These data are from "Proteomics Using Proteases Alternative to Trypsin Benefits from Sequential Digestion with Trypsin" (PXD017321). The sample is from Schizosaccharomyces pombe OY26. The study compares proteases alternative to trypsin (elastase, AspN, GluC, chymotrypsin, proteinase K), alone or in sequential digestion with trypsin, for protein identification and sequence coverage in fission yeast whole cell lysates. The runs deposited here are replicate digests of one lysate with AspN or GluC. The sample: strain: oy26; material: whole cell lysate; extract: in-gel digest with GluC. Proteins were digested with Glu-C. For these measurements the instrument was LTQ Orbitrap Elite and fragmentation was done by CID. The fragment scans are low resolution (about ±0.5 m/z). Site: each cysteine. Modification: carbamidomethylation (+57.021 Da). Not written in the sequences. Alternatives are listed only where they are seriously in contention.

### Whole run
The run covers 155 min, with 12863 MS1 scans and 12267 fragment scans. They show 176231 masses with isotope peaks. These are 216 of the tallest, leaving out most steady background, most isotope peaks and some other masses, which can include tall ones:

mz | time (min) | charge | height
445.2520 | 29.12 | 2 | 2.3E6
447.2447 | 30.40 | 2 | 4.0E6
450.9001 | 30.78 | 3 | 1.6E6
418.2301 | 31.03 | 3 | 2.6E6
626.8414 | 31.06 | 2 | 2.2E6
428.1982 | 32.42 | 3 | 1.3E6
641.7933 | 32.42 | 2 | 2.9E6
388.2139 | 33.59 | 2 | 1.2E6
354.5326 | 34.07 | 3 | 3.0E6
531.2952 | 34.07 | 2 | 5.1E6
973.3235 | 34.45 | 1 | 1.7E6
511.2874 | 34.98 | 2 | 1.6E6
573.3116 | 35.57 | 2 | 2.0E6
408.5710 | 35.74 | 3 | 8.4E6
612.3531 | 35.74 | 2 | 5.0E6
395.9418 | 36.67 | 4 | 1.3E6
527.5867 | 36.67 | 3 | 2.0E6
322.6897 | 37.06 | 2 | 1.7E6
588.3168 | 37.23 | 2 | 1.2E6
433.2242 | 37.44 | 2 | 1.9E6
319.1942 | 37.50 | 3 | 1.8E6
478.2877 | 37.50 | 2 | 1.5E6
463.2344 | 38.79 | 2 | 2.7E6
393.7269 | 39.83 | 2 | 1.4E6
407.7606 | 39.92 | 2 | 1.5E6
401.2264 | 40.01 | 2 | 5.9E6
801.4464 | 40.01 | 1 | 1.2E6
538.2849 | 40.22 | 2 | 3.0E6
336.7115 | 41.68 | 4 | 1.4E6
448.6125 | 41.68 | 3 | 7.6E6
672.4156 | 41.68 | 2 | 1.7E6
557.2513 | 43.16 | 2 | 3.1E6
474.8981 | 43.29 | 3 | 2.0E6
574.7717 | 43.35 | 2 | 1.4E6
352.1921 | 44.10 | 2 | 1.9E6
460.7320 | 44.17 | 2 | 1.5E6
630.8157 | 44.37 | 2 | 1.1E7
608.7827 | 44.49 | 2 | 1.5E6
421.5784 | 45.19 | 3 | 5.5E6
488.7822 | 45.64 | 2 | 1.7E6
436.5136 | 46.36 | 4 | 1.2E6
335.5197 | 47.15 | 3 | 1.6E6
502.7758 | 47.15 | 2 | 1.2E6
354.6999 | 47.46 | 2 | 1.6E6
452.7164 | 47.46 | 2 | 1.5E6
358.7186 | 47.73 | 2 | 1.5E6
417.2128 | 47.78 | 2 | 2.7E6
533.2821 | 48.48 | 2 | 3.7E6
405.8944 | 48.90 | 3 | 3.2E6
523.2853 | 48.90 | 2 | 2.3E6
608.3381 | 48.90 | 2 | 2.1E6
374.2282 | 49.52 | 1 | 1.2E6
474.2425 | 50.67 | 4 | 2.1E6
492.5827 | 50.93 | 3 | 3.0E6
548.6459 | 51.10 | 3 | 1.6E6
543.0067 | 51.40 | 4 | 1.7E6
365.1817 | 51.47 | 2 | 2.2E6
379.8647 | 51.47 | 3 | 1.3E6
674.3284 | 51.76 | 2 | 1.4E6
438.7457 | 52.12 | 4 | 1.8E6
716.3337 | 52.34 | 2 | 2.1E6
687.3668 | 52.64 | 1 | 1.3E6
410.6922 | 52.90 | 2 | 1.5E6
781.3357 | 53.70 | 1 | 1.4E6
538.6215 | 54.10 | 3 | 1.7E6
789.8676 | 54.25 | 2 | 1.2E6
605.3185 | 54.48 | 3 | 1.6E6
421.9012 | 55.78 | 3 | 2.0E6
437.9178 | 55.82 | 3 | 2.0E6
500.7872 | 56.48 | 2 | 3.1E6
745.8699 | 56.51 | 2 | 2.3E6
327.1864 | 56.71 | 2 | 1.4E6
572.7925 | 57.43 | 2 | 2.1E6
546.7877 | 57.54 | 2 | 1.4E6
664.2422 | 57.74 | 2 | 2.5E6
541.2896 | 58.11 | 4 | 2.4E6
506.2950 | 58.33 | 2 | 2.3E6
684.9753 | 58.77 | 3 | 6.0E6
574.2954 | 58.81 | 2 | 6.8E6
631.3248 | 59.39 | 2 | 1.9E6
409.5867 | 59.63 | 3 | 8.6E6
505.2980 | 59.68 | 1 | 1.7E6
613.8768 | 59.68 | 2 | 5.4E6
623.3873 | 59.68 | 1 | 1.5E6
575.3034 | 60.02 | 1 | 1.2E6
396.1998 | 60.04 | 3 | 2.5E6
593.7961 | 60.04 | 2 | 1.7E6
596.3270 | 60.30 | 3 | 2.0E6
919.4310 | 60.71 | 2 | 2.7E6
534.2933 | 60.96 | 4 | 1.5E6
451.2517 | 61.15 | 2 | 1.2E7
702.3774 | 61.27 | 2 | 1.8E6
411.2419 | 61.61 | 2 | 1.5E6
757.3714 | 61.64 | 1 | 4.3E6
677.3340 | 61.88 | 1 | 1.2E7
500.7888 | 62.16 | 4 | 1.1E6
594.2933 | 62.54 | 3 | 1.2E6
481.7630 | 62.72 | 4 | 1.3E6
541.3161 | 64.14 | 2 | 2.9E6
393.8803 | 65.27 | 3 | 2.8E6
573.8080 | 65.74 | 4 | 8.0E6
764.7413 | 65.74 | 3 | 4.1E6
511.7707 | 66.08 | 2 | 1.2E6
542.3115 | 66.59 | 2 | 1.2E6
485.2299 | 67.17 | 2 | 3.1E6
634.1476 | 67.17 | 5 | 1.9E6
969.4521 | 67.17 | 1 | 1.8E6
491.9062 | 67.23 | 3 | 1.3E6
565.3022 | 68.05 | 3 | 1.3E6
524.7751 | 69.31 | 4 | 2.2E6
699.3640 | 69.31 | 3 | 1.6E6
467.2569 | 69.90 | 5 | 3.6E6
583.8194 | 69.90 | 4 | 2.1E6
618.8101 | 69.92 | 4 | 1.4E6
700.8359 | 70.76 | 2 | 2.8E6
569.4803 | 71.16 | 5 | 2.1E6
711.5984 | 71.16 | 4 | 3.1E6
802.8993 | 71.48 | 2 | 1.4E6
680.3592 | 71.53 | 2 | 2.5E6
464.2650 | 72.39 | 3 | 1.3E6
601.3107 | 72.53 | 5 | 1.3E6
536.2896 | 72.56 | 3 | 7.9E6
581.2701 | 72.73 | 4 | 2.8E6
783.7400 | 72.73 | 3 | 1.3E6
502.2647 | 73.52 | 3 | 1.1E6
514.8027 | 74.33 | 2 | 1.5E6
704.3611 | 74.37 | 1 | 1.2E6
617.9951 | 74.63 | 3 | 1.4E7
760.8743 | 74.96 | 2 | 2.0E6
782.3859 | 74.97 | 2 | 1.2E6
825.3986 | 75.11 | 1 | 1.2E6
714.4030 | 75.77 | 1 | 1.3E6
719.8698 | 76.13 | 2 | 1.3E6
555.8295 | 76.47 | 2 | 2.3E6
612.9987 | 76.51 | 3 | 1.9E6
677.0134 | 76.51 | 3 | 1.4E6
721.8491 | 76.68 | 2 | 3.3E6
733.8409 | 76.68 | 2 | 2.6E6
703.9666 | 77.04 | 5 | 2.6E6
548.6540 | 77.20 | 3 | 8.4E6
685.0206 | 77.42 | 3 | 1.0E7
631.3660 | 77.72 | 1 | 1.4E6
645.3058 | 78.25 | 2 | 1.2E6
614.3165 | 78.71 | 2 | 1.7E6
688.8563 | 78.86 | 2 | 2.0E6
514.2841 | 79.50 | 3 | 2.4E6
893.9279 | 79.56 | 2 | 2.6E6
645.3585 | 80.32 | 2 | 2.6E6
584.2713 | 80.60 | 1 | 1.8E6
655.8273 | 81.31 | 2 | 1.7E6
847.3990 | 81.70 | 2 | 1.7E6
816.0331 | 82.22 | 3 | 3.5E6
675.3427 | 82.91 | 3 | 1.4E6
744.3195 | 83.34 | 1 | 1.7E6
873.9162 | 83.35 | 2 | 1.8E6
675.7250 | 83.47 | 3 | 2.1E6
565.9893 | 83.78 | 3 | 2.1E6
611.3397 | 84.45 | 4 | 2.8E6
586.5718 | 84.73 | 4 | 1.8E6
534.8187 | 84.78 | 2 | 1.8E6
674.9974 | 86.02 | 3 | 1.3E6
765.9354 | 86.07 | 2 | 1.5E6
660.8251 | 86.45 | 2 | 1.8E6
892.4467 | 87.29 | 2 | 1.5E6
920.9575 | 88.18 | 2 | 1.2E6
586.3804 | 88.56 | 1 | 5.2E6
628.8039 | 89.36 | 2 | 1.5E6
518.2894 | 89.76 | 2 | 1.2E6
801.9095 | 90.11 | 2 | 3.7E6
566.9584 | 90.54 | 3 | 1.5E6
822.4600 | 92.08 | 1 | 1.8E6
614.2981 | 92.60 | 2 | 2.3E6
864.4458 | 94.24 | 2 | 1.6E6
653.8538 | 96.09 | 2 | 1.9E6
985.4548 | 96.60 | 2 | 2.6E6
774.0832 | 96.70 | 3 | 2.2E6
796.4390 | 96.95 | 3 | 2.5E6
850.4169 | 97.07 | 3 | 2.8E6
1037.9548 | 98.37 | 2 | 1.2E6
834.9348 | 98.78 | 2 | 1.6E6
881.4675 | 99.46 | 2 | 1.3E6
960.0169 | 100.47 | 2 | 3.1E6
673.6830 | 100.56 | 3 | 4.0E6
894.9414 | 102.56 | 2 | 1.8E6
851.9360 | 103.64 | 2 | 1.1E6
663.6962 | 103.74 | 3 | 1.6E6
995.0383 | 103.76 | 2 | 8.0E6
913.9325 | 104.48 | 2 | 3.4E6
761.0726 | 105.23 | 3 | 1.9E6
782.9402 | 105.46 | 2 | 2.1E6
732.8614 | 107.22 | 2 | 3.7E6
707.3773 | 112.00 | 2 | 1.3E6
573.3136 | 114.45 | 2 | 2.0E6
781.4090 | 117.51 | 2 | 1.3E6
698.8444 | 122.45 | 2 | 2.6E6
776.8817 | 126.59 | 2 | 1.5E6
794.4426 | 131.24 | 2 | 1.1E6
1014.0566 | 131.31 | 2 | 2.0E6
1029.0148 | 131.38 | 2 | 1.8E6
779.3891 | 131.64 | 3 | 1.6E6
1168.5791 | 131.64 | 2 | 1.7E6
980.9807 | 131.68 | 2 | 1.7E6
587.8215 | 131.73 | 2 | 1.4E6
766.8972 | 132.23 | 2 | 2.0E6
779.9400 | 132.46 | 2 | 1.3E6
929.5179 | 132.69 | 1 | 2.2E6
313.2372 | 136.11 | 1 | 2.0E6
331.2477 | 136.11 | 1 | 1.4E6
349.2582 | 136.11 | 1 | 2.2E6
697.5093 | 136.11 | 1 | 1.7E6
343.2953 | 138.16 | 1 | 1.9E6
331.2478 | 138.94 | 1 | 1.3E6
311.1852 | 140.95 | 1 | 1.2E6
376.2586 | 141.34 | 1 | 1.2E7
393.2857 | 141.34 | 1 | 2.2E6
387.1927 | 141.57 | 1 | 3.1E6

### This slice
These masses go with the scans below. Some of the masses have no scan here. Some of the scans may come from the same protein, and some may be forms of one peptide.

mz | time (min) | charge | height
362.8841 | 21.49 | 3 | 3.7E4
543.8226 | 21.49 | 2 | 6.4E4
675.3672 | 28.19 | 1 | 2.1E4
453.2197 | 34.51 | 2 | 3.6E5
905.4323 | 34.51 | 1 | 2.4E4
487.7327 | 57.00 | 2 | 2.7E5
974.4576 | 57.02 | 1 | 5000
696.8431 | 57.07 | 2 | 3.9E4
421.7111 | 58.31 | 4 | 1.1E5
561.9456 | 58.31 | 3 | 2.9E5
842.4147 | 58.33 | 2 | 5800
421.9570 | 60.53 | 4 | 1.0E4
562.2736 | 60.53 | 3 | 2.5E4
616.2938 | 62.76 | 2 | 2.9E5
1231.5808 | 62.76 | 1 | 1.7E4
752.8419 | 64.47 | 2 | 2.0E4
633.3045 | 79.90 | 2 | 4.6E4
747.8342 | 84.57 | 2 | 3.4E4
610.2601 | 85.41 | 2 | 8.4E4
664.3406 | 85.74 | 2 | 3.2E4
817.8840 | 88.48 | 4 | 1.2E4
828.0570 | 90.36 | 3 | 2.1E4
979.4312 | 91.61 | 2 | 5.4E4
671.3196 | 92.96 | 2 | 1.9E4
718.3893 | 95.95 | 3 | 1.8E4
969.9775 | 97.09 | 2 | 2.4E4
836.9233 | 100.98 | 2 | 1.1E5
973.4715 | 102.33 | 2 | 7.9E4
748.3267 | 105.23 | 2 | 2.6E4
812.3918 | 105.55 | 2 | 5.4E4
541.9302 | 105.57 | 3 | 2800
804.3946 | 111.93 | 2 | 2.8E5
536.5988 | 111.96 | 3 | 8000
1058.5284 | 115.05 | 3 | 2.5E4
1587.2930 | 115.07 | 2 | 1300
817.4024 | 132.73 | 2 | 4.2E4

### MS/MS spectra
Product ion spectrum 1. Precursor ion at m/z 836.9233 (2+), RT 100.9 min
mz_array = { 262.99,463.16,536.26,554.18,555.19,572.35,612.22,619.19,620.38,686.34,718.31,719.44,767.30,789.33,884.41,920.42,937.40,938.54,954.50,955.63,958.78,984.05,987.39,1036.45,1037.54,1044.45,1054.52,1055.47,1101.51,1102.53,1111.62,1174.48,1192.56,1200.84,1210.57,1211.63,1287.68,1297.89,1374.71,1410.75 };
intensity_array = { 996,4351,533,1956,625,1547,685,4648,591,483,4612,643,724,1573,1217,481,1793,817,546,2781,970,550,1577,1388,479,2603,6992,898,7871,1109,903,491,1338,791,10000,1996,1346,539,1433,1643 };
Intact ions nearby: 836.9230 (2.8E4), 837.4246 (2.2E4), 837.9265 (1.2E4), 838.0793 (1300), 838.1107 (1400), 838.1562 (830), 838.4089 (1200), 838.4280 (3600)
Best candidate: NLASSVGGPTAVGVSLDE, 0.99
From: Vesicle-associated membrane protein-associated protein scs2 (scs2, O60119)
Matched peaks:
* 262.99 = y2
* 463.16 = y4
* 554.18 = b6-H2O
* 572.35 = b6
* 612.22 = b7-NH3
* 619.19 = y6
* 620.38 = y6 13C
* 686.34 = b8
* 718.31 = y7
* 719.44 = y7 13C
* 789.33 = y8
* 884.41 = b10
* 937.40 = b11-H2O
* 938.54 = b11-H2O 13C
* 955.63 = b11
* 987.39 = y10
* 1036.45 = b12-H2O
* 1044.45 = y11
* 1054.52 = b12
* 1055.47 = b12 13C
* 1101.51 = y12
* 1102.53 = y12 13C
* 1111.62 = b13
* 1192.56 = b14-H2O
* 1210.57 = b14
* 1211.63 = b14 13C
* 1287.68 = y14
* 1374.71 = y15
* 1410.75 = b16

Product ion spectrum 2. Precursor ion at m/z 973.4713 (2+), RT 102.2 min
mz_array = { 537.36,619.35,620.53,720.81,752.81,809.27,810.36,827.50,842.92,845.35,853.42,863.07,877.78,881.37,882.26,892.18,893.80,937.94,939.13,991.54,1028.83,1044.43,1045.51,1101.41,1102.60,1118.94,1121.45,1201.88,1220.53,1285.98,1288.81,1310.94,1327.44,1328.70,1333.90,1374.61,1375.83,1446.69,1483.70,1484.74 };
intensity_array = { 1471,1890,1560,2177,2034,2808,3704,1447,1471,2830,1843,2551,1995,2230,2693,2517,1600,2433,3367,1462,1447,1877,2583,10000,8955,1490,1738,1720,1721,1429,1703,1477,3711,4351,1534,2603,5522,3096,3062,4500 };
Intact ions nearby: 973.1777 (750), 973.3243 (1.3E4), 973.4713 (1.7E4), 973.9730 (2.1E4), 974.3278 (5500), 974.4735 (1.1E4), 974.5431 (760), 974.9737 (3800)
Compared with scan 1, the neutral mass is about 273.10 Da heavier. Recurring here: scan 1's y6, y11, y12 and y15. Moved by the same mass: that scan's b6 to 845.35 (b9 here), b14 to 1483.70 (b17 here).
Best candidate: GSENLASSVGGPTAVGVSLDE, 0.90
From: Vesicle-associated membrane protein-associated protein scs2 (scs2, O60119)
Matched peaks:
* 619.35 = y6
* 845.35 = b9
* 1044.43 = y11
* 1101.41 = y12
* 1374.61 = y15
* 1483.70 = b17

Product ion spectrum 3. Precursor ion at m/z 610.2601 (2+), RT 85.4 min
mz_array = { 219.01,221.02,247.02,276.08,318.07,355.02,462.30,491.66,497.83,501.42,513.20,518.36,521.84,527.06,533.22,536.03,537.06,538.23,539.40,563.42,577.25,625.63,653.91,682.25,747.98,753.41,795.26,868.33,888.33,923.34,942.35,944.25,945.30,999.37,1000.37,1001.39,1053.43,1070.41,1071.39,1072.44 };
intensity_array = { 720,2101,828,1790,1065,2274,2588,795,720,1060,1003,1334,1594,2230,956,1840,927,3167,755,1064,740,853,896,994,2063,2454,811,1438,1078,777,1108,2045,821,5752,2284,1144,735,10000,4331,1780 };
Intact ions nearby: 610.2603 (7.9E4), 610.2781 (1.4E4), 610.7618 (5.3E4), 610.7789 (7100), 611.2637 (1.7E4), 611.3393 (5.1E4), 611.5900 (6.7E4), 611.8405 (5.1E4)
Best candidate: FKFDSQDMAM, 0.99
From: Importin subunit alpha-2 (imp1, O94374)
Matched peaks:
* 221.02 = y2
* 276.08 = b2
* 538.23 = b4
* 539.40 = b4 13C
* 577.25 = y5-H2O
* 682.25 = y6
* 753.41 = b6
* 868.33 = b7
* 944.25 = y8
* 945.30 = y8 13C
* 999.37 = b8
* 1000.37 = b8 13C
* 1053.43 = b9-NH3
* 1070.41 = b9
* 1071.39 = b9 13C
* 1072.44 = y9

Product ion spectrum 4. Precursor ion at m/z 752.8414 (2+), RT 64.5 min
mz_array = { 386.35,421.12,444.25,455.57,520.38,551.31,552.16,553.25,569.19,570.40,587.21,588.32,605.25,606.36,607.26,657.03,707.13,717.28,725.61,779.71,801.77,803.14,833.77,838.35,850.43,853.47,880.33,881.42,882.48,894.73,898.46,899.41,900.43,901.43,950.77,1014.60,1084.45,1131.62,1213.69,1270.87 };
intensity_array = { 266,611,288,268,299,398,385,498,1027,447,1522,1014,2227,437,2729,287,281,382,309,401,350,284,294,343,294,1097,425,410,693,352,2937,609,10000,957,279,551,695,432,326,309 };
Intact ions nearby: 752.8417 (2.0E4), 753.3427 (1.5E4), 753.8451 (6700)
Best candidate: NTSTSNPPVSVEGSE, 0.99
From: Vesicle-associated membrane protein-associated protein scs2 (scs2, O60119)
Matched peaks:
* 421.12 = y4
* 587.21 = b6-H2O
* 605.25 = b6
* 606.36 = b6 13C
* 607.26 = y6
* 880.33 = b9-H2O
* 882.48 = y9-H2O
* 898.46 = b9
* 899.41 = b9 13C
* 900.43 = y9
* 901.43 = y9 13C
* 1014.60 = y10
* 1213.69 = b12

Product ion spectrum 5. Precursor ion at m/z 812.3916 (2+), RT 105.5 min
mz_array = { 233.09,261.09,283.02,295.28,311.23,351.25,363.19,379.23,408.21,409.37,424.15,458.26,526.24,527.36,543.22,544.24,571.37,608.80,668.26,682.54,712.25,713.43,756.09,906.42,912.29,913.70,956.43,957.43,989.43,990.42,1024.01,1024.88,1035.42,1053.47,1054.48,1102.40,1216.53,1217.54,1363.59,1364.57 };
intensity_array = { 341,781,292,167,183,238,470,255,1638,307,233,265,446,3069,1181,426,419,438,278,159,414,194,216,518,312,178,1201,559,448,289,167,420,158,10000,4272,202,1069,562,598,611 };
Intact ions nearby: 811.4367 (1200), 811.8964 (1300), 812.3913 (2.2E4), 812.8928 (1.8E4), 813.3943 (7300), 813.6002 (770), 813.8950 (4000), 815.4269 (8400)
Best candidate: LFFYPPFTTM(+15.99)SKE, 0.99
From: Vesicle-associated membrane protein-associated protein scs2 (scs2, O60119)
Matched peaks:
* 233.09 = a2
* 261.09 = b2
* 363.19 = y3
* 408.21 = b3
* 409.37 = b3 13C
* 527.36 = y9^2
* 543.22 = a4
* 571.37 = b4
* 608.80 = y10^2
* 668.26 = b5
* 712.25 = y6
* 713.43 = y6 13C
* 756.09 = y12^2
* 912.29 = b7
* 956.43 = y8
* 957.43 = y8 13C
* 1035.42 = y9-H2O
* 1053.47 = y9
* 1054.48 = y9 13C
* 1216.53 = y10
* 1217.54 = y10 13C
* 1363.59 = y11
* 1364.57 = y11 13C

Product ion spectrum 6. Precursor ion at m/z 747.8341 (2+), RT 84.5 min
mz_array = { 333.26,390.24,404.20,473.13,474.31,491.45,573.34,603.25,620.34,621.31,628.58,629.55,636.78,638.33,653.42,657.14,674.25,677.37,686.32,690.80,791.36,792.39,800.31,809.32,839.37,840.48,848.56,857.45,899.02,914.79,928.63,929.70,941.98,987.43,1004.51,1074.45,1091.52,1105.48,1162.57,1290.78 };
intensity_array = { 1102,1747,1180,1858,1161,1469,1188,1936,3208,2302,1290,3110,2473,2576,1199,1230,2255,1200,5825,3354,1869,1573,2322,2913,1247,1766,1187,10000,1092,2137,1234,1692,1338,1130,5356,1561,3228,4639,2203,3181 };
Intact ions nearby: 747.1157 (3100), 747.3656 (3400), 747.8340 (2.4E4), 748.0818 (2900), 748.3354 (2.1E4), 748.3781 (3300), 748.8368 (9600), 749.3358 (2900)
Best candidate: NGAFTFGNGPQAQGE, 0.99
From: Importin subunit alpha-2 (imp1, O94374)
Matched peaks:
* 333.26 = y3
* 390.24 = b4
* 404.20 = y4
* 620.34 = b6-H2O
* 638.33 = b6
* 677.37 = b7-H2O
* 686.32 = y7
* 791.36 = b8-H2O
* 800.31 = y8
* 809.32 = b8
* 839.37 = y9-H2O
* 840.48 = y9-NH3
* 857.45 = y9
* 987.43 = y10-NH3
* 1004.51 = y10
* 1074.45 = b11-NH3
* 1091.52 = b11
* 1105.48 = y11
* 1162.57 = b12
* 1290.78 = b13

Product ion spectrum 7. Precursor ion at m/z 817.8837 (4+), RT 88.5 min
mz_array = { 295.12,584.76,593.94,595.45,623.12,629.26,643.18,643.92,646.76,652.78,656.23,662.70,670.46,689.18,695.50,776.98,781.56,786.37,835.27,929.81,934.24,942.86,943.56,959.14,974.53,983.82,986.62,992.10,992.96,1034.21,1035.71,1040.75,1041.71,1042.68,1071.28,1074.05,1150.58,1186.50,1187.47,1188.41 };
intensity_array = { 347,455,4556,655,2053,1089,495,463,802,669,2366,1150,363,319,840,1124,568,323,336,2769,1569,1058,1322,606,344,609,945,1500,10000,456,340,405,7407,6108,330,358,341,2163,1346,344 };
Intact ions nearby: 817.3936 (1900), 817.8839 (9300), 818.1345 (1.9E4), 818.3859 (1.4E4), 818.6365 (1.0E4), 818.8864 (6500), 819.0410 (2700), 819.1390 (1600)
Best candidate: AQNDFNGAKDHLSN(+0.98)GVNTVVPDSTFRSTFE, 0.55; else AQNDFN(+0.98)GAKDHLSNGVNTVVPDSTFRSTFE, 0.15
From: Vesicle-associated membrane protein-associated protein scs2 (scs2, O60119), if the peptide is right
Matched peaks under the best match:
* 295.12 = y2
* 593.94 = y10^2
* 629.26 = b18^3
* 656.23 = b12^2 or b19-H2O^3
* 776.98 = b15-H2O^2
* 786.37 = y6
* 929.81 = b26^3
* 942.86 = b18^2
* 974.53 = y8
* 992.10 = b28^3 or b19^2
* 1186.50 = y10
* 1187.47 = y10 13C

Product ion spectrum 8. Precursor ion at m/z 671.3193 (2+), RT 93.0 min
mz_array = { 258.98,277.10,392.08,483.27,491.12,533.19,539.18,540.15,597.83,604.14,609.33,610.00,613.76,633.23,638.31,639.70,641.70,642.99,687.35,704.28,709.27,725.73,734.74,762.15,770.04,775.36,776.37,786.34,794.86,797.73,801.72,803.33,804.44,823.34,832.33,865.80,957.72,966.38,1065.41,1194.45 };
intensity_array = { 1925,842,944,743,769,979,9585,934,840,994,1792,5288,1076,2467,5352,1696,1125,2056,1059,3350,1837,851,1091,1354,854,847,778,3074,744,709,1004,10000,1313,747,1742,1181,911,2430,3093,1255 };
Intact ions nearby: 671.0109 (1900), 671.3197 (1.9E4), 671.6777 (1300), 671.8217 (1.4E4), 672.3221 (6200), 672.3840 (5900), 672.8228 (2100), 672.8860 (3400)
Best candidate: NINQYAVYVEE, 0.99
From: Importin subunit alpha-2 (imp1, O94374)
Matched peaks:
* 258.98 = y2-H2O
* 277.10 = y2
* 539.18 = y4
* 540.15 = y4 13C
* 633.23 = b5
* 638.31 = y5
* 704.28 = b6
* 709.27 = y6
* 775.36 = a7
* 786.34 = b7-NH3
* 803.33 = b7
* 804.44 = b7 13C
* 966.38 = b8
* 1065.41 = b9
* 1194.45 = b10

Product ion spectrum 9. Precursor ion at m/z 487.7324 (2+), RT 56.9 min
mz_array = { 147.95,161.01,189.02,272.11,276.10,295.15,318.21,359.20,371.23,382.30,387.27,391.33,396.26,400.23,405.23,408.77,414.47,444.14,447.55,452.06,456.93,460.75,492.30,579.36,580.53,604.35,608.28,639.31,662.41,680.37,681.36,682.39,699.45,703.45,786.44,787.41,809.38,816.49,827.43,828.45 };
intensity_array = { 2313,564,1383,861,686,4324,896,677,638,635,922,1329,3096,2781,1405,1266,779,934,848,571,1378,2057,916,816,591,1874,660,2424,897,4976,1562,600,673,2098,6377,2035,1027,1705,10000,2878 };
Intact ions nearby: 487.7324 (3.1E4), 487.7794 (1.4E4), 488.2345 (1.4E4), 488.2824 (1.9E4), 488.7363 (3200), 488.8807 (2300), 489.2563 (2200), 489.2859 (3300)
Best candidate: STFRSTFE, 0.99
From: Vesicle-associated membrane protein-associated protein scs2 (scs2, O60119)
Matched peaks:
* 147.95 = y1
* 161.01 = a2
* 189.02 = b2
* 295.15 = y2
* 318.21 = b3-H2O
* 396.26 = y3
* 414.47 = b7^2
* 444.14 = y7^2
* 492.30 = b4
* 579.36 = b5
* 639.31 = y5
* 662.41 = b6-H2O
* 680.37 = b6
* 681.36 = b6 13C
* 786.44 = y6
* 787.41 = y6 13C
* 809.38 = b7-H2O
* 827.43 = b7
* 828.45 = b7 13C

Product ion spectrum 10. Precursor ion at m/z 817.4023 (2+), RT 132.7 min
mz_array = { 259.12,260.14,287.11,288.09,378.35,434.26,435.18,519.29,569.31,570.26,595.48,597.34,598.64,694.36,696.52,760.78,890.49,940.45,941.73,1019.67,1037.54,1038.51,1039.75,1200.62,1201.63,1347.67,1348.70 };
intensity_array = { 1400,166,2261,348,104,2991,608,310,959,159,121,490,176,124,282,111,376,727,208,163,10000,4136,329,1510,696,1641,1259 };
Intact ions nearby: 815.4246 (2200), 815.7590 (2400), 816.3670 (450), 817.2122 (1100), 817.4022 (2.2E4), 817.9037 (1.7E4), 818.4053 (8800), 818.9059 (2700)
Best candidate: (+26.02)-LFFYPPFTTMSKE, 0.60
From: Vesicle-associated membrane protein-associated protein scs2 (scs2, O60119), if the peptide is right
Matched peaks:
* 259.12 = a2 or y2-NH3
* 287.11 = b2
* 434.26 = b3
* 435.18 = b3 13C
* 519.29 = y9^2
* 569.31 = a4
* 597.34 = b4
* 694.36 = b5
* 696.52 = y6
* 940.45 = y8
* 1037.54 = y9
* 1038.51 = y9 13C
* 1200.62 = y10
* 1201.63 = y10 13C
* 1347.67 = y11
* 1348.70 = y11 13C

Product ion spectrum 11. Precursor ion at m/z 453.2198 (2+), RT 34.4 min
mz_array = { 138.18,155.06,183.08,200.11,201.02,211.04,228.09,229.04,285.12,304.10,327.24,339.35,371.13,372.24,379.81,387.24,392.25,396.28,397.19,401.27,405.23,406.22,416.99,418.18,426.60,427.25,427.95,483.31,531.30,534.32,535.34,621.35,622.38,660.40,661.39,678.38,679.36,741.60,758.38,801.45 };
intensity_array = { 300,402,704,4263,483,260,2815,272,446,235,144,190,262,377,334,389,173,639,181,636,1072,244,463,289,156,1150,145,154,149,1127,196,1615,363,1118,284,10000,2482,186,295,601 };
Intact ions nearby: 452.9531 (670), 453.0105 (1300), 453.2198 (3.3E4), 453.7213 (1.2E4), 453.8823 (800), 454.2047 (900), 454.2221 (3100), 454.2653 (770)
Best candidate: NLGSETRE, 0.99
From: Vesicle-associated membrane protein-associated protein scs2 (scs2, O60119)
Matched peaks:
* 200.11 = a2
* 211.04 = b2-NH3
* 228.09 = b2
* 285.12 = b3
* 304.10 = y2
* 372.24 = b4
* 396.28 = y7^2
* 405.23 = y3
* 406.22 = y3 13C
* 534.32 = y4
* 535.34 = y4 13C
* 621.35 = y5
* 622.38 = y5 13C
* 660.40 = y6-H2O
* 678.38 = y6
* 679.36 = y6 13C
* 758.38 = b7

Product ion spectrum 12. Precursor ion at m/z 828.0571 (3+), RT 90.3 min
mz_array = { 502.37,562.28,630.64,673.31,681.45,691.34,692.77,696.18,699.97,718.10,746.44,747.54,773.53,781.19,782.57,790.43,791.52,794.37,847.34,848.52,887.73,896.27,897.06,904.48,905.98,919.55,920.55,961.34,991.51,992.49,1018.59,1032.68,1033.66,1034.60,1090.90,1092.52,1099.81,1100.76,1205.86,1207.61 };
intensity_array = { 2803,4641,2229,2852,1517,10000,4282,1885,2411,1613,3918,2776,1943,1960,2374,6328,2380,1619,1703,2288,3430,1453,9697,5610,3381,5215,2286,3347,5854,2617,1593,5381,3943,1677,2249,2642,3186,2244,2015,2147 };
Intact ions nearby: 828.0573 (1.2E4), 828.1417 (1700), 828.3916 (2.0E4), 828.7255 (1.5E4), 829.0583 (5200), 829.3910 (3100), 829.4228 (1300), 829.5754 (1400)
Best candidate: KFLIQSMAIGDADTSNVENYHE, 0.99
From: Vesicle-associated membrane protein-associated protein scs2 (scs2, O60119)
Matched peaks:
* 502.37 = b4
* 562.28 = y4
* 673.31 = y5-H2O
* 691.34 = y5
* 696.18 = b13^2
* 746.44 = b14^2
* 781.19 = b15-H2O^2
* 782.57 = y14^2
* 790.43 = y6
* 791.52 = y6 13C
* 847.34 = b16^2
* 848.52 = b7
* 887.73 = b17-H2O^2
* 904.48 = y7
* 919.55 = b8
* 920.55 = b8 13C
* 961.34 = b18^2
* 991.51 = y8
* 992.49 = y8 13C
* 1032.68 = b9
* 1033.66 = b9 13C
* 1092.52 = y9
* 1099.81 = b20^2
* 1207.61 = y10

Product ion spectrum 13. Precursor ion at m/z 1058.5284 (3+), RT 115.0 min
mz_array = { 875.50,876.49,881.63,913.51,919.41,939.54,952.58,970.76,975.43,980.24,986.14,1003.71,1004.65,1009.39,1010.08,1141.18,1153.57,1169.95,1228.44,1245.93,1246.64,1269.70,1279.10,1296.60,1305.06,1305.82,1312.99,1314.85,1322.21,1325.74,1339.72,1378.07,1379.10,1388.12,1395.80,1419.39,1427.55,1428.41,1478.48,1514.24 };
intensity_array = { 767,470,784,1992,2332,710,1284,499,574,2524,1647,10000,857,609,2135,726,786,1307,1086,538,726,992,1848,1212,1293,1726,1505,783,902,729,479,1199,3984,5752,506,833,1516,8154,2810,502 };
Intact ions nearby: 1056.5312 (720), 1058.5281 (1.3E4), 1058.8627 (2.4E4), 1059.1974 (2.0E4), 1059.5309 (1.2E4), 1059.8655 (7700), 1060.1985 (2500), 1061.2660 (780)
Best candidate: SAQIPDASVVQTVVTDADN(+0.98)GAASVKDTIVTAE, 0.90
From: Vesicle-associated membrane protein-associated protein scs2 (scs2, O60119)
Matched peaks:
* 939.54 = y19^2
* 975.43 = y9
* 1296.60 = b13
* 1378.07 = b28^2
* 1388.12 = y28^2
* 1395.80 = b14
* 1427.55 = b29^2
* 1478.48 = b30^2

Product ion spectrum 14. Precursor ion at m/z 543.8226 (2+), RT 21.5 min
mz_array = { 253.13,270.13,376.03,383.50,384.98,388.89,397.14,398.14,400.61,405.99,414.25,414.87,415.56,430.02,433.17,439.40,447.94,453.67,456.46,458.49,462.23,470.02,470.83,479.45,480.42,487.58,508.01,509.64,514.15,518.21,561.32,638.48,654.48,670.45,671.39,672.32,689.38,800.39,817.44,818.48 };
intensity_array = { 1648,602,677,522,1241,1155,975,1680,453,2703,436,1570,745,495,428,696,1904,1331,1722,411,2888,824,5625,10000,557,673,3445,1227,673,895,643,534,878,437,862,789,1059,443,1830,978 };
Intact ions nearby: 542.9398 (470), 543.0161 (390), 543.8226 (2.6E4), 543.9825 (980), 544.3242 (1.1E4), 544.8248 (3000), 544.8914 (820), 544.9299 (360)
Best candidate: IRKQKREE, 0.99
From: Importin subunit alpha-2 (imp1, O94374) (or a close relative)
Matched peaks:
* 253.13 = b2-NH3
* 270.13 = b2
* 398.14 = b3
* 405.99 = b6^2
* 433.17 = y3
* 487.58 = y7^2
* 561.32 = y4
* 654.48 = b5
* 671.39 = y5-H2O
* 689.38 = y5
* 800.39 = y6-NH3
* 817.44 = y6
* 818.48 = y6 13C

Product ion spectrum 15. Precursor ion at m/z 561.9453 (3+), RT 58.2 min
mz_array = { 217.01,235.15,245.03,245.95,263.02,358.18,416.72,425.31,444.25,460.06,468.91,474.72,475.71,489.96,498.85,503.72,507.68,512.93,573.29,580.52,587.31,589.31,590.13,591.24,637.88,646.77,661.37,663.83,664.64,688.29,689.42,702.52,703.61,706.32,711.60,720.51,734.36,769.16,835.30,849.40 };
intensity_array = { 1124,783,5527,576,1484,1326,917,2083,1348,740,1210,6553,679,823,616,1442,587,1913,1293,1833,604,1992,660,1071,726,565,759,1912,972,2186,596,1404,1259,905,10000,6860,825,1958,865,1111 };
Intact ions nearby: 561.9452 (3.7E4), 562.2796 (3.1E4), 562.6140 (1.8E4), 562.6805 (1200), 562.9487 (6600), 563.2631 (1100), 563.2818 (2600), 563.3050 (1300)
Best candidate: FDTKKNDFDSKLPE, 0.99
From: Vesicle-associated membrane protein-associated protein scs2 (scs2, O60119)
Matched peaks:
* 235.15 = a2
* 245.03 = y2
* 263.02 = b2
* 358.18 = y3
* 425.31 = b7^2
* 474.72 = y12^3
* 498.85 = b8^2
* 512.93 = y13^3 or b13^3
* 573.29 = y5
* 591.24 = b10-NH3^2 or b10-H2O^2
* 663.83 = b11^2
* 688.29 = y6
* 689.42 = y6 13C
* 702.52 = y12-H2O^2
* 706.32 = a6
* 711.60 = y12^2
* 720.51 = b12^2
* 734.36 = b6
* 769.16 = y13^2 or b13^2
* 835.30 = y7
* 849.40 = b7

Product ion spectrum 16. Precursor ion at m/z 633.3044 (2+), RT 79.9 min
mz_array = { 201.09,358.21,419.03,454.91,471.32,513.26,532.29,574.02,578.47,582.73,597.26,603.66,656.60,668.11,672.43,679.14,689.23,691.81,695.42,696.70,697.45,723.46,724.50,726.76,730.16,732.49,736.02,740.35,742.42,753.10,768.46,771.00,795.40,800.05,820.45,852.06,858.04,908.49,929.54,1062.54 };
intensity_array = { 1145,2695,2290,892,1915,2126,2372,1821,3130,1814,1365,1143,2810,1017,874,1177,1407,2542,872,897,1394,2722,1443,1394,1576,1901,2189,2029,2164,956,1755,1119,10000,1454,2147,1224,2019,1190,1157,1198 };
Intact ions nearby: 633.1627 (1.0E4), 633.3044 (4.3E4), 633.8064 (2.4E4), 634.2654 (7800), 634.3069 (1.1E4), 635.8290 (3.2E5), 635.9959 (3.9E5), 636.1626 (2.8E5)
Best candidate: DIELPSGYRSE, 0.60
From: Guanosine-diphosphatase (gdp1, Q9UT35), if the peptide is right
Matched peaks:
* 201.09 = a2
* 358.21 = b3
* 454.91 = y8^2
* 471.32 = b4
* 795.40 = y7
* 908.49 = y8

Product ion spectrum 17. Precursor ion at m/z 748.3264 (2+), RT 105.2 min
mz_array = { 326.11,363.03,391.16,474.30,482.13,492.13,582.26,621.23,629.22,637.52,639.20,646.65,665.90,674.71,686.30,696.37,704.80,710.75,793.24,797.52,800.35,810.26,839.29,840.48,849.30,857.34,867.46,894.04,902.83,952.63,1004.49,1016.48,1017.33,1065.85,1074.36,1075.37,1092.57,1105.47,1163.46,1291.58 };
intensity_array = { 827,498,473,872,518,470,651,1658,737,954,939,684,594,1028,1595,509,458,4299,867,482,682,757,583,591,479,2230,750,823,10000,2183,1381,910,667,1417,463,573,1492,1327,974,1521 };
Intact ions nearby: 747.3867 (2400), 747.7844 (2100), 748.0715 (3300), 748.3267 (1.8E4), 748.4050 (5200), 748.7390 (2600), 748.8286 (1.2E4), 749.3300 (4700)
Against scan 6, this peptide measures about 0.98 Da heavier. Recurring here: that scan's y7, y8, y9, y10 and y11.
Best candidate: N(+0.98)GAFTFGNGPQAQGE, 0.95
From: Importin subunit alpha-2 (imp1, O94374)
Matched peaks:
* 363.03 = a4
* 391.16 = b4
* 474.30 = b5-H2O
* 492.13 = b5
* 621.23 = b6-H2O
* 629.22 = y6
* 639.20 = b6
* 686.30 = y7
* 696.37 = b7
* 793.24 = b8-NH3
* 800.35 = y8
* 810.26 = b8
* 840.48 = y9-NH3
* 849.30 = b9-H2O
* 857.34 = y9
* 867.46 = b9
* 1004.49 = y10
* 1074.36 = b11-H2O
* 1075.37 = b11-NH3
* 1092.57 = b11
* 1105.47 = y11
* 1163.46 = b12
* 1291.58 = b13

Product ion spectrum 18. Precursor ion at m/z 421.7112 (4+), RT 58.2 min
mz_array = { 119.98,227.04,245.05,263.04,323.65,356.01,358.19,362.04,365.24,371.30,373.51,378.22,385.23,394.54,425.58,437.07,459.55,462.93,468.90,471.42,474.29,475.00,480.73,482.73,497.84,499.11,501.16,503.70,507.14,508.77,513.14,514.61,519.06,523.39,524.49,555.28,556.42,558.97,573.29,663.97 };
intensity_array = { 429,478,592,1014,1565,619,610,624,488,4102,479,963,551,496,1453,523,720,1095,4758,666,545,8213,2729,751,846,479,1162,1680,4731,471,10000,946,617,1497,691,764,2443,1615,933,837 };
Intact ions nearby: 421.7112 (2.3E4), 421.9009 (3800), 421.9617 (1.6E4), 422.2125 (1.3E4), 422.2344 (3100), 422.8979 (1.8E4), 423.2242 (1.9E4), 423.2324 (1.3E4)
The same neutral mass as scan 15, at another charge and at about the same time. The peaks in common include that scan's b2, b7^2, b11^2, y3 and y5.
Best candidate: FDTKKNDFDSKLPE, 0.99
From: Vesicle-associated membrane protein-associated protein scs2 (scs2, O60119)
Matched peaks:
* 227.04 = y2-H2O
* 263.04 = b2
* 358.19 = y3
* 371.30 = b9^3
* 425.58 = b7^2
* 474.29 = b4-H2O
* 480.73 = b12^3
* 513.14 = y13^3 or b13^3
* 555.28 = y5-H2O
* 556.42 = b9^2
* 573.29 = y5
* 663.97 = b11^2

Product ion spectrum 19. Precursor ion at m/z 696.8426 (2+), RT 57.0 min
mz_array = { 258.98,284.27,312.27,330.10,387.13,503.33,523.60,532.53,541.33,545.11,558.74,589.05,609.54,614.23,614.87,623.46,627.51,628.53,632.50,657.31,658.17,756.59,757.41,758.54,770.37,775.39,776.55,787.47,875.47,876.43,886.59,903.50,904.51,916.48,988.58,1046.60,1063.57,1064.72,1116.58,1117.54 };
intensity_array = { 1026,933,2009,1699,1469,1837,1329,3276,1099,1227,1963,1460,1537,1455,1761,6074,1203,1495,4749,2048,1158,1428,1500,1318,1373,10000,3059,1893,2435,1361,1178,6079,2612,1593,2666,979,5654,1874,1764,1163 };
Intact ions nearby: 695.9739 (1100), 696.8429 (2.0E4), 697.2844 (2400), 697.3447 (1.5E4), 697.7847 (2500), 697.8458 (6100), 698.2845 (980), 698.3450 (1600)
Best candidate: (+42.01)-SSLCKTRLQEE, 0.99
From: SUMO-conjugating enzyme ubc9 (hus5, P40984)
Matched peaks:
* 312.27 = b3-H2O
* 330.10 = b3
* 387.13 = y3-H2O
* 532.53 = y8^2
* 589.05 = y9^2
* 623.46 = b10^2 or y10-H2O^2
* 632.50 = y10^2
* 657.31 = y5-NH3
* 658.17 = y5-NH3 13C
* 757.41 = y6-H2O
* 775.39 = y6
* 776.55 = y6 13C
* 875.47 = b7
* 876.43 = b7 13C
* 903.50 = y7
* 904.51 = y7 13C
* 988.58 = b8
* 1063.57 = y8
* 1064.72 = y8 13C
* 1116.58 = b9
* 1117.54 = b9 13C

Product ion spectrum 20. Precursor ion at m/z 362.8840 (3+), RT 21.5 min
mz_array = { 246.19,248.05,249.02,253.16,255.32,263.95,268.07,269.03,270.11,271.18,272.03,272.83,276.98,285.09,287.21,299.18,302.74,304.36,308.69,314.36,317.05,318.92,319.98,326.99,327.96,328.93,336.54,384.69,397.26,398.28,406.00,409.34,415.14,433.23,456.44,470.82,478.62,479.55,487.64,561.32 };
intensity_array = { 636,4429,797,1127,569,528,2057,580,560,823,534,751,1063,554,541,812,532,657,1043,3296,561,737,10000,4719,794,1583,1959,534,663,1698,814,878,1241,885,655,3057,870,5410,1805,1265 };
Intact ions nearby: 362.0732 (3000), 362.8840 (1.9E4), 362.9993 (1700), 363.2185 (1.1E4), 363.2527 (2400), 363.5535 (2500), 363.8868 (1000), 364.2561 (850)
Same neutral mass as scan 14, at another charge and at about the same time. The peaks in common include that scan's b3, b6^2, y3, y4 and y7^2.
Best candidate: IRKQKREE, 0.99
From: Importin subunit alpha-2 (imp1, O94374) (or a close relative)
Matched peaks:
* 253.16 = b2-NH3
* 271.18 = b6^3
* 276.98 = y2
* 398.28 = b3
* 406.00 = b6^2
* 409.34 = y6^2
* 415.14 = y3-H2O
* 433.23 = y3
* 487.64 = y7^2
* 561.32 = y4

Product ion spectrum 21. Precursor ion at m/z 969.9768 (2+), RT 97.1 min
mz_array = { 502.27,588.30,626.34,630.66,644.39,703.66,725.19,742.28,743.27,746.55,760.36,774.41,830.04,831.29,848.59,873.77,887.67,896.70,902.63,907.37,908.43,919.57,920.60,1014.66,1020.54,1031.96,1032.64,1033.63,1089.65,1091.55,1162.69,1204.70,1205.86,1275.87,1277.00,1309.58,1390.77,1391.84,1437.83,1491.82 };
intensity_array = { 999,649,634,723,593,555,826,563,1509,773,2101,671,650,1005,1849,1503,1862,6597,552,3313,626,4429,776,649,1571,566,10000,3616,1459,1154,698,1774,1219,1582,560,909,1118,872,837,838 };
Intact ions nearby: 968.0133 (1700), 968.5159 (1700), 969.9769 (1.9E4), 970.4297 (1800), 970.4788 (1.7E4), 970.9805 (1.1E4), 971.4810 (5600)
Relative to scan 12, this peptide measures about 543.21 Da lighter. The peaks in common include scan 12's b4, b7, b8, b9 and b14^2.
Best candidate: KFLIQSMAIGDADTSNVE, 0.99
From: Vesicle-associated membrane protein-associated protein scs2 (scs2, O60119)
Matched peaks:
* 502.27 = b4
* 746.55 = b14^2
* 848.59 = b7
* 887.67 = b17-H2O^2
* 896.70 = b17^2
* 902.63 = b8-NH3
* 907.37 = y9
* 908.43 = y9 13C
* 919.57 = b8
* 920.60 = b8 13C
* 1014.66 = b9-H2O
* 1020.54 = y10
* 1032.64 = b9
* 1033.63 = b9 13C
* 1089.65 = b10
* 1091.55 = y11
* 1204.70 = b11
* 1205.86 = b11 13C
* 1275.87 = b12
* 1277.00 = b12 13C
* 1309.58 = y13
* 1390.77 = b13
* 1391.84 = b13 13C
* 1437.83 = y14
* 1491.82 = b14

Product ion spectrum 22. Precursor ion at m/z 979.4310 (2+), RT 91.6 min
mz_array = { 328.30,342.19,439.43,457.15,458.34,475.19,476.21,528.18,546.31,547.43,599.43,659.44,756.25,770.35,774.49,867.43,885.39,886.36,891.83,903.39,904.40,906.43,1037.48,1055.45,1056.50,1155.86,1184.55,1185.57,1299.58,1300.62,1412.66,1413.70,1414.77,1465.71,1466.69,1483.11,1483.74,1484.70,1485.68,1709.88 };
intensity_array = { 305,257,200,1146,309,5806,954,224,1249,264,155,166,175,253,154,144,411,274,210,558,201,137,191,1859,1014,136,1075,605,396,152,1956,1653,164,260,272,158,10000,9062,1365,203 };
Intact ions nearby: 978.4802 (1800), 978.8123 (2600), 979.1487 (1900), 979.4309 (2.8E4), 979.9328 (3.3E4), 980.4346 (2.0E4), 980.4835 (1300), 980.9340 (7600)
Best candidate: KYFSDEDAVEDLAPETE, 0.99
From: Importin subunit alpha-2 (imp1, O94374)
Matched peaks:
* 439.43 = b3
* 457.15 = y4-H2O
* 458.34 = y4-H2O 13C
* 475.19 = y4
* 476.21 = y4 13C
* 546.31 = y5
* 547.43 = y5 13C
* 659.44 = y6
* 770.35 = b6
* 867.43 = b7-H2O
* 903.39 = y8
* 904.40 = y8 13C
* 1037.48 = b9-H2O
* 1055.45 = b9
* 1056.50 = b9 13C
* 1184.55 = b10
* 1185.57 = b10 13C
* 1412.66 = b12
* 1413.70 = b12 13C
* 1465.71 = b13-H2O
* 1466.69 = b13-NH3
* 1483.74 = b13
* 1484.70 = b13 13C
* 1709.88 = b15

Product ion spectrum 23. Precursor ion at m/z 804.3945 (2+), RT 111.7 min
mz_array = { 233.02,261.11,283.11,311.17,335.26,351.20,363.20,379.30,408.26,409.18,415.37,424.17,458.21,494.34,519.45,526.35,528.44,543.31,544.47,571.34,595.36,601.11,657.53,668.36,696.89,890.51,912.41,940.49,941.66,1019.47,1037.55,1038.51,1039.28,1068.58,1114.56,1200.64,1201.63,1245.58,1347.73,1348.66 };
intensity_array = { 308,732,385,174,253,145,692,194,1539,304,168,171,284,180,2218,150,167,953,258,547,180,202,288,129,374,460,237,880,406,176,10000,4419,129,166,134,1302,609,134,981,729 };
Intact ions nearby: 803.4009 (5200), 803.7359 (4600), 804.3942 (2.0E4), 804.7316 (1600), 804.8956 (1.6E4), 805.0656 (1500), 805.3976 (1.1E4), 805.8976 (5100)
Relative to scan 5, the neutral mass is about 15.99 Da lighter. Recurring here: scan 5's b2, b3, b4, b5, b7 and y3. Shifted by that mass, divided by the ion's charge: scan 5's y8 to 940.49, y9 to 1037.55, y9^2 to 519.45, y10 to 1200.64, y10^2 to 601.11.
Best candidate: LFFYPPFTTMSKE, 0.99
From: Vesicle-associated membrane protein-associated protein scs2 (scs2, O60119)
Matched peaks:
* 261.11 = b2
* 363.20 = y3
* 408.26 = b3
* 409.18 = b3 13C
* 494.34 = y4
* 519.45 = y9^2
* 543.31 = a4
* 571.34 = b4
* 595.36 = y5
* 601.11 = y10^2
* 668.36 = b5
* 912.41 = b7
* 940.49 = y8
* 941.66 = y8 13C
* 1037.55 = y9
* 1038.51 = y9 13C
* 1114.56 = b9
* 1200.64 = y10
* 1201.63 = y10 13C
* 1347.73 = y11
* 1348.66 = y11 13C

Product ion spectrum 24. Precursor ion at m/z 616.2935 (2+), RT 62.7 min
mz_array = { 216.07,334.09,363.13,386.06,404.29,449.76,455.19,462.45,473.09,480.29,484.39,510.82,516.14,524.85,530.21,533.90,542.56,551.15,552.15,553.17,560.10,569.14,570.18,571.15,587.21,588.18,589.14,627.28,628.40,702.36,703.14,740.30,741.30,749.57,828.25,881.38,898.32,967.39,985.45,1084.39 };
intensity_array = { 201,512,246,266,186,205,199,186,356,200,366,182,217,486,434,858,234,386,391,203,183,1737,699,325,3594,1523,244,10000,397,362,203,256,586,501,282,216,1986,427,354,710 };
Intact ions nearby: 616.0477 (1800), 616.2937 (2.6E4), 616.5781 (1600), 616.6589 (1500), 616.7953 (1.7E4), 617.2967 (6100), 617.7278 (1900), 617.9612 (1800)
Compared with scan 4, this peptide measures about 273.10 Da lighter. The peaks in common include that scan's b9. Shifted by that mass: scan 4's y6 to 334.09 (y3 here), y9 to 627.28 (y6 here), y10 to 741.30 (y7 here).
Best candidate: NTSTSNPPVSVE, 0.99
From: Vesicle-associated membrane protein-associated protein scs2 (scs2, O60119)
Matched peaks:
* 216.07 = b2
* 334.09 = y3
* 386.06 = b4-H2O
* 473.09 = b5-H2O
* 530.21 = y5
* 587.21 = b6-H2O
* 627.28 = y6
* 628.40 = y6 13C
* 702.36 = b7
* 741.30 = y7
* 828.25 = y8
* 881.38 = b9-NH3
* 898.32 = b9
* 967.39 = b10-H2O
* 985.45 = b10
* 1084.39 = b11

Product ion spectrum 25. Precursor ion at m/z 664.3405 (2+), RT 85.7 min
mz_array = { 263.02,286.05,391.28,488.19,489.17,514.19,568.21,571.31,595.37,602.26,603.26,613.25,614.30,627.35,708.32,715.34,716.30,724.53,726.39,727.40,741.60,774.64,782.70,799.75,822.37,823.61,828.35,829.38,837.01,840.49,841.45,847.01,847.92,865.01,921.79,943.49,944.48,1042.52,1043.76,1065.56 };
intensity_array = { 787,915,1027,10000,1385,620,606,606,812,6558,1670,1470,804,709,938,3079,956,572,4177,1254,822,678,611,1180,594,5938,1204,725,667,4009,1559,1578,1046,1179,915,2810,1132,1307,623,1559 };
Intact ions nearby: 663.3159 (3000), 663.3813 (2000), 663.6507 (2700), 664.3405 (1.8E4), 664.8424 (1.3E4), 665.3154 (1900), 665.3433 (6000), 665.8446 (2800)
Best candidate: GEVVDLLNPKDE, 0.99
From: Guanosine-diphosphatase (gdp1, Q9UT35)
Matched peaks:
* 263.02 = y2
* 286.05 = b3
* 391.28 = y3
* 488.19 = y4
* 489.17 = y4 13C
* 571.31 = y10^2
* 595.37 = b6-H2O
* 602.26 = y5
* 603.26 = y5 13C
* 613.25 = b6
* 708.32 = b7-H2O
* 715.34 = y6
* 716.30 = y6 13C
* 726.39 = b7
* 727.40 = b7 13C
* 822.37 = b8-H2O
* 828.35 = y7
* 829.38 = y7 13C
* 840.49 = b8
* 841.45 = b8 13C
* 943.49 = y8
* 944.48 = y8 13C
* 1042.52 = y9
* 1065.56 = b10

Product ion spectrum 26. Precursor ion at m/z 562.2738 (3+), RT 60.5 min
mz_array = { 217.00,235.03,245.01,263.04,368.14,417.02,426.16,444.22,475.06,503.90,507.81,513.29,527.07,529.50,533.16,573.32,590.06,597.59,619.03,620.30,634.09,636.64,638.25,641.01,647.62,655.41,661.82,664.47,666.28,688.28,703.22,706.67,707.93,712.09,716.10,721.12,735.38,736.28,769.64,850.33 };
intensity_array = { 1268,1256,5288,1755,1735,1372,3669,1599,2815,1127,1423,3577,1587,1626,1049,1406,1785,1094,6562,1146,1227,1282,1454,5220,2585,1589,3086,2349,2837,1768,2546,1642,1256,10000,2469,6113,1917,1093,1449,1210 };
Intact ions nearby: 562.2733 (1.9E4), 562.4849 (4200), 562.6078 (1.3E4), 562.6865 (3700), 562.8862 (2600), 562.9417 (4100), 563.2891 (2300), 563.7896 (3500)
Against scan 18, the neutral mass is about 0.98 Da heavier. The peaks in common include that scan's b2, b11^2 and y5.
Best candidate: FDTKKN(+0.98)DFDSKLPE, 0.98
From: Vesicle-associated membrane protein-associated protein scs2 (scs2, O60119)
Matched peaks:
* 235.03 = a2
* 245.01 = y2
* 263.04 = b2
* 368.14 = b6^2
* 426.16 = b7^2
* 513.29 = y13^3 or b13^3
* 533.16 = y9^2
* 573.32 = y5
* 597.59 = y10^2
* 620.30 = b5
* 655.41 = b11-H2O^2
* 661.82 = y11^2
* 664.47 = b11^2
* 688.28 = y6
* 712.09 = y12^2
* 721.12 = b12^2
* 735.38 = b6
* 736.28 = b6 13C
* 769.64 = y13^2 or b13^2
* 850.33 = b7

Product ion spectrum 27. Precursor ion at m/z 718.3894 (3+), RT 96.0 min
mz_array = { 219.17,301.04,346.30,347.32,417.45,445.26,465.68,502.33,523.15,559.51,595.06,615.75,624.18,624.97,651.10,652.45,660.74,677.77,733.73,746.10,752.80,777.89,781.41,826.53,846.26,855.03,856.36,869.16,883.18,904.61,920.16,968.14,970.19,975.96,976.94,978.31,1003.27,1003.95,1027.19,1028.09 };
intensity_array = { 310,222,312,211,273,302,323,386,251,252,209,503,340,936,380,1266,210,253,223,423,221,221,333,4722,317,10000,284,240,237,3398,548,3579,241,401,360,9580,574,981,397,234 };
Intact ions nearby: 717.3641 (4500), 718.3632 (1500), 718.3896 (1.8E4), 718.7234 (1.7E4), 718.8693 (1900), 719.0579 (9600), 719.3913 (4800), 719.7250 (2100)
Best candidate: VVFVGPSLAHLSLQCRGIAE, 0.99
From: Guanosine-diphosphatase (gdp1, Q9UT35)
Matched peaks:
* 219.17 = y2
* 346.30 = b3
* 445.26 = b4
* 502.33 = b5
* 777.89 = y14^2
* 781.41 = b8-H2O
* 826.53 = y15^2
* 855.03 = y16^2
* 883.18 = b16^2
* 904.61 = y17^2
* 968.14 = b18^2
* 978.31 = y18^2
* 1003.95 = b19^2

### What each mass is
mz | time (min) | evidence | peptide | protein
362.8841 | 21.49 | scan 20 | IRKQKREE | imp1 (or a close relative)
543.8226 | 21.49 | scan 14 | IRKQKREE | imp1 (or a close relative)
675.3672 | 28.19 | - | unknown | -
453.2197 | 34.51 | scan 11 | NLGSETRE | scs2
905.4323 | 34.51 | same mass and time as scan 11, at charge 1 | NLGSETRE | scs2
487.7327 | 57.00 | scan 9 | STFRSTFE | scs2
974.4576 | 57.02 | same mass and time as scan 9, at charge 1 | STFRSTFE | scs2
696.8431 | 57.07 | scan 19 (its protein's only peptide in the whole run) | (+42.01)-SSLCKTRLQEE | hus5 (rests on one peptide)
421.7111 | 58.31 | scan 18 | FDTKKNDFDSKLPE | scs2
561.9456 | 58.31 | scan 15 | FDTKKNDFDSKLPE | scs2
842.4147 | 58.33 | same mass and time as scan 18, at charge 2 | FDTKKNDFDSKLPE | scs2
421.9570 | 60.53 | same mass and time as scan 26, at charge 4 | FDTKKN(+0.98)DFDSKLPE | scs2
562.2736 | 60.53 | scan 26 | FDTKKN(+0.98)DFDSKLPE | scs2
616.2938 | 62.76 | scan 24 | NTSTSNPPVSVE | scs2
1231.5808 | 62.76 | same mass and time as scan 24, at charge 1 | NTSTSNPPVSVE | scs2
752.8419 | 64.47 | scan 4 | NTSTSNPPVSVEGSE | scs2
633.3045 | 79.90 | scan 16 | DIELPSGYRSE (uncertain) | gdp1, if the peptide is right
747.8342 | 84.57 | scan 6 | NGAFTFGNGPQAQGE | imp1
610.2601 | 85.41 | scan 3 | FKFDSQDMAM | imp1
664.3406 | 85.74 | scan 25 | GEVVDLLNPKDE | gdp1
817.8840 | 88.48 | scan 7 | AQNDFNGAKDHLSN(+0.98)GVNTVVPDSTFRSTFE (uncertain) | scs2, if the peptide is right
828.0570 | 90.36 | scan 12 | KFLIQSMAIGDADTSNVENYHE | scs2
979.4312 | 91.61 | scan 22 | KYFSDEDAVEDLAPETE | imp1
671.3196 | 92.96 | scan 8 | NINQYAVYVEE | imp1
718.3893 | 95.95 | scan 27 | VVFVGPSLAHLSLQCRGIAE | gdp1
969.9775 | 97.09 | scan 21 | KFLIQSMAIGDADTSNVE | scs2
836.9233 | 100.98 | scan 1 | NLASSVGGPTAVGVSLDE | scs2
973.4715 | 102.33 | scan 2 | GSENLASSVGGPTAVGVSLDE | scs2
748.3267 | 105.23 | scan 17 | N(+0.98)GAFTFGNGPQAQGE | imp1
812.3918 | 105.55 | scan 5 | LFFYPPFTTM(+15.99)SKE | scs2
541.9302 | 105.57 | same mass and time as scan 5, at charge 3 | LFFYPPFTTM(+15.99)SKE | scs2
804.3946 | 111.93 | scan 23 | LFFYPPFTTMSKE | scs2
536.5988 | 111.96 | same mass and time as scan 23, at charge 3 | LFFYPPFTTMSKE | scs2
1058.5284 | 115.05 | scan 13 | SAQIPDASVVQTVVTDADN(+0.98)GAASVKDTIVTAE | scs2
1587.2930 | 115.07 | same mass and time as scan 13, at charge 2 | SAQIPDASVVQTVVTDADN(+0.98)GAASVKDTIVTAE | scs2
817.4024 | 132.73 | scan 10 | (+26.02)-LFFYPPFTTMSKE (uncertain) | scs2, if the peptide is right

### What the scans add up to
- Scans 1, 2, 4, 5, 9, 11, 12, 13, 15, 18, 21, 23, 24 and 26: 11 peptides of Vesicle-associated membrane protein-associated protein scs2 (scs2, O60119). These scans cover residues 9-21, 82-103, 139-171, 194-233, 289-302 and 313-320 of its 383 residues. Scans 7 and 10 may belong here too.
- Scans 3, 6, 8, 14, 17, 20 and 22: 5 peptides of Importin subunit alpha-2 (imp1, O94374). These scans cover residues 35-42, 460-470 and 498-539 of its 539 residues. 1 of the peptides could also come from a close relative.
- Scans 25 and 27: 2 peptides of Guanosine-diphosphatase (gdp1, Q9UT35). These scans cover residues 61-72 and 387-406 of its 556 residues. Scan 16 may belong here too.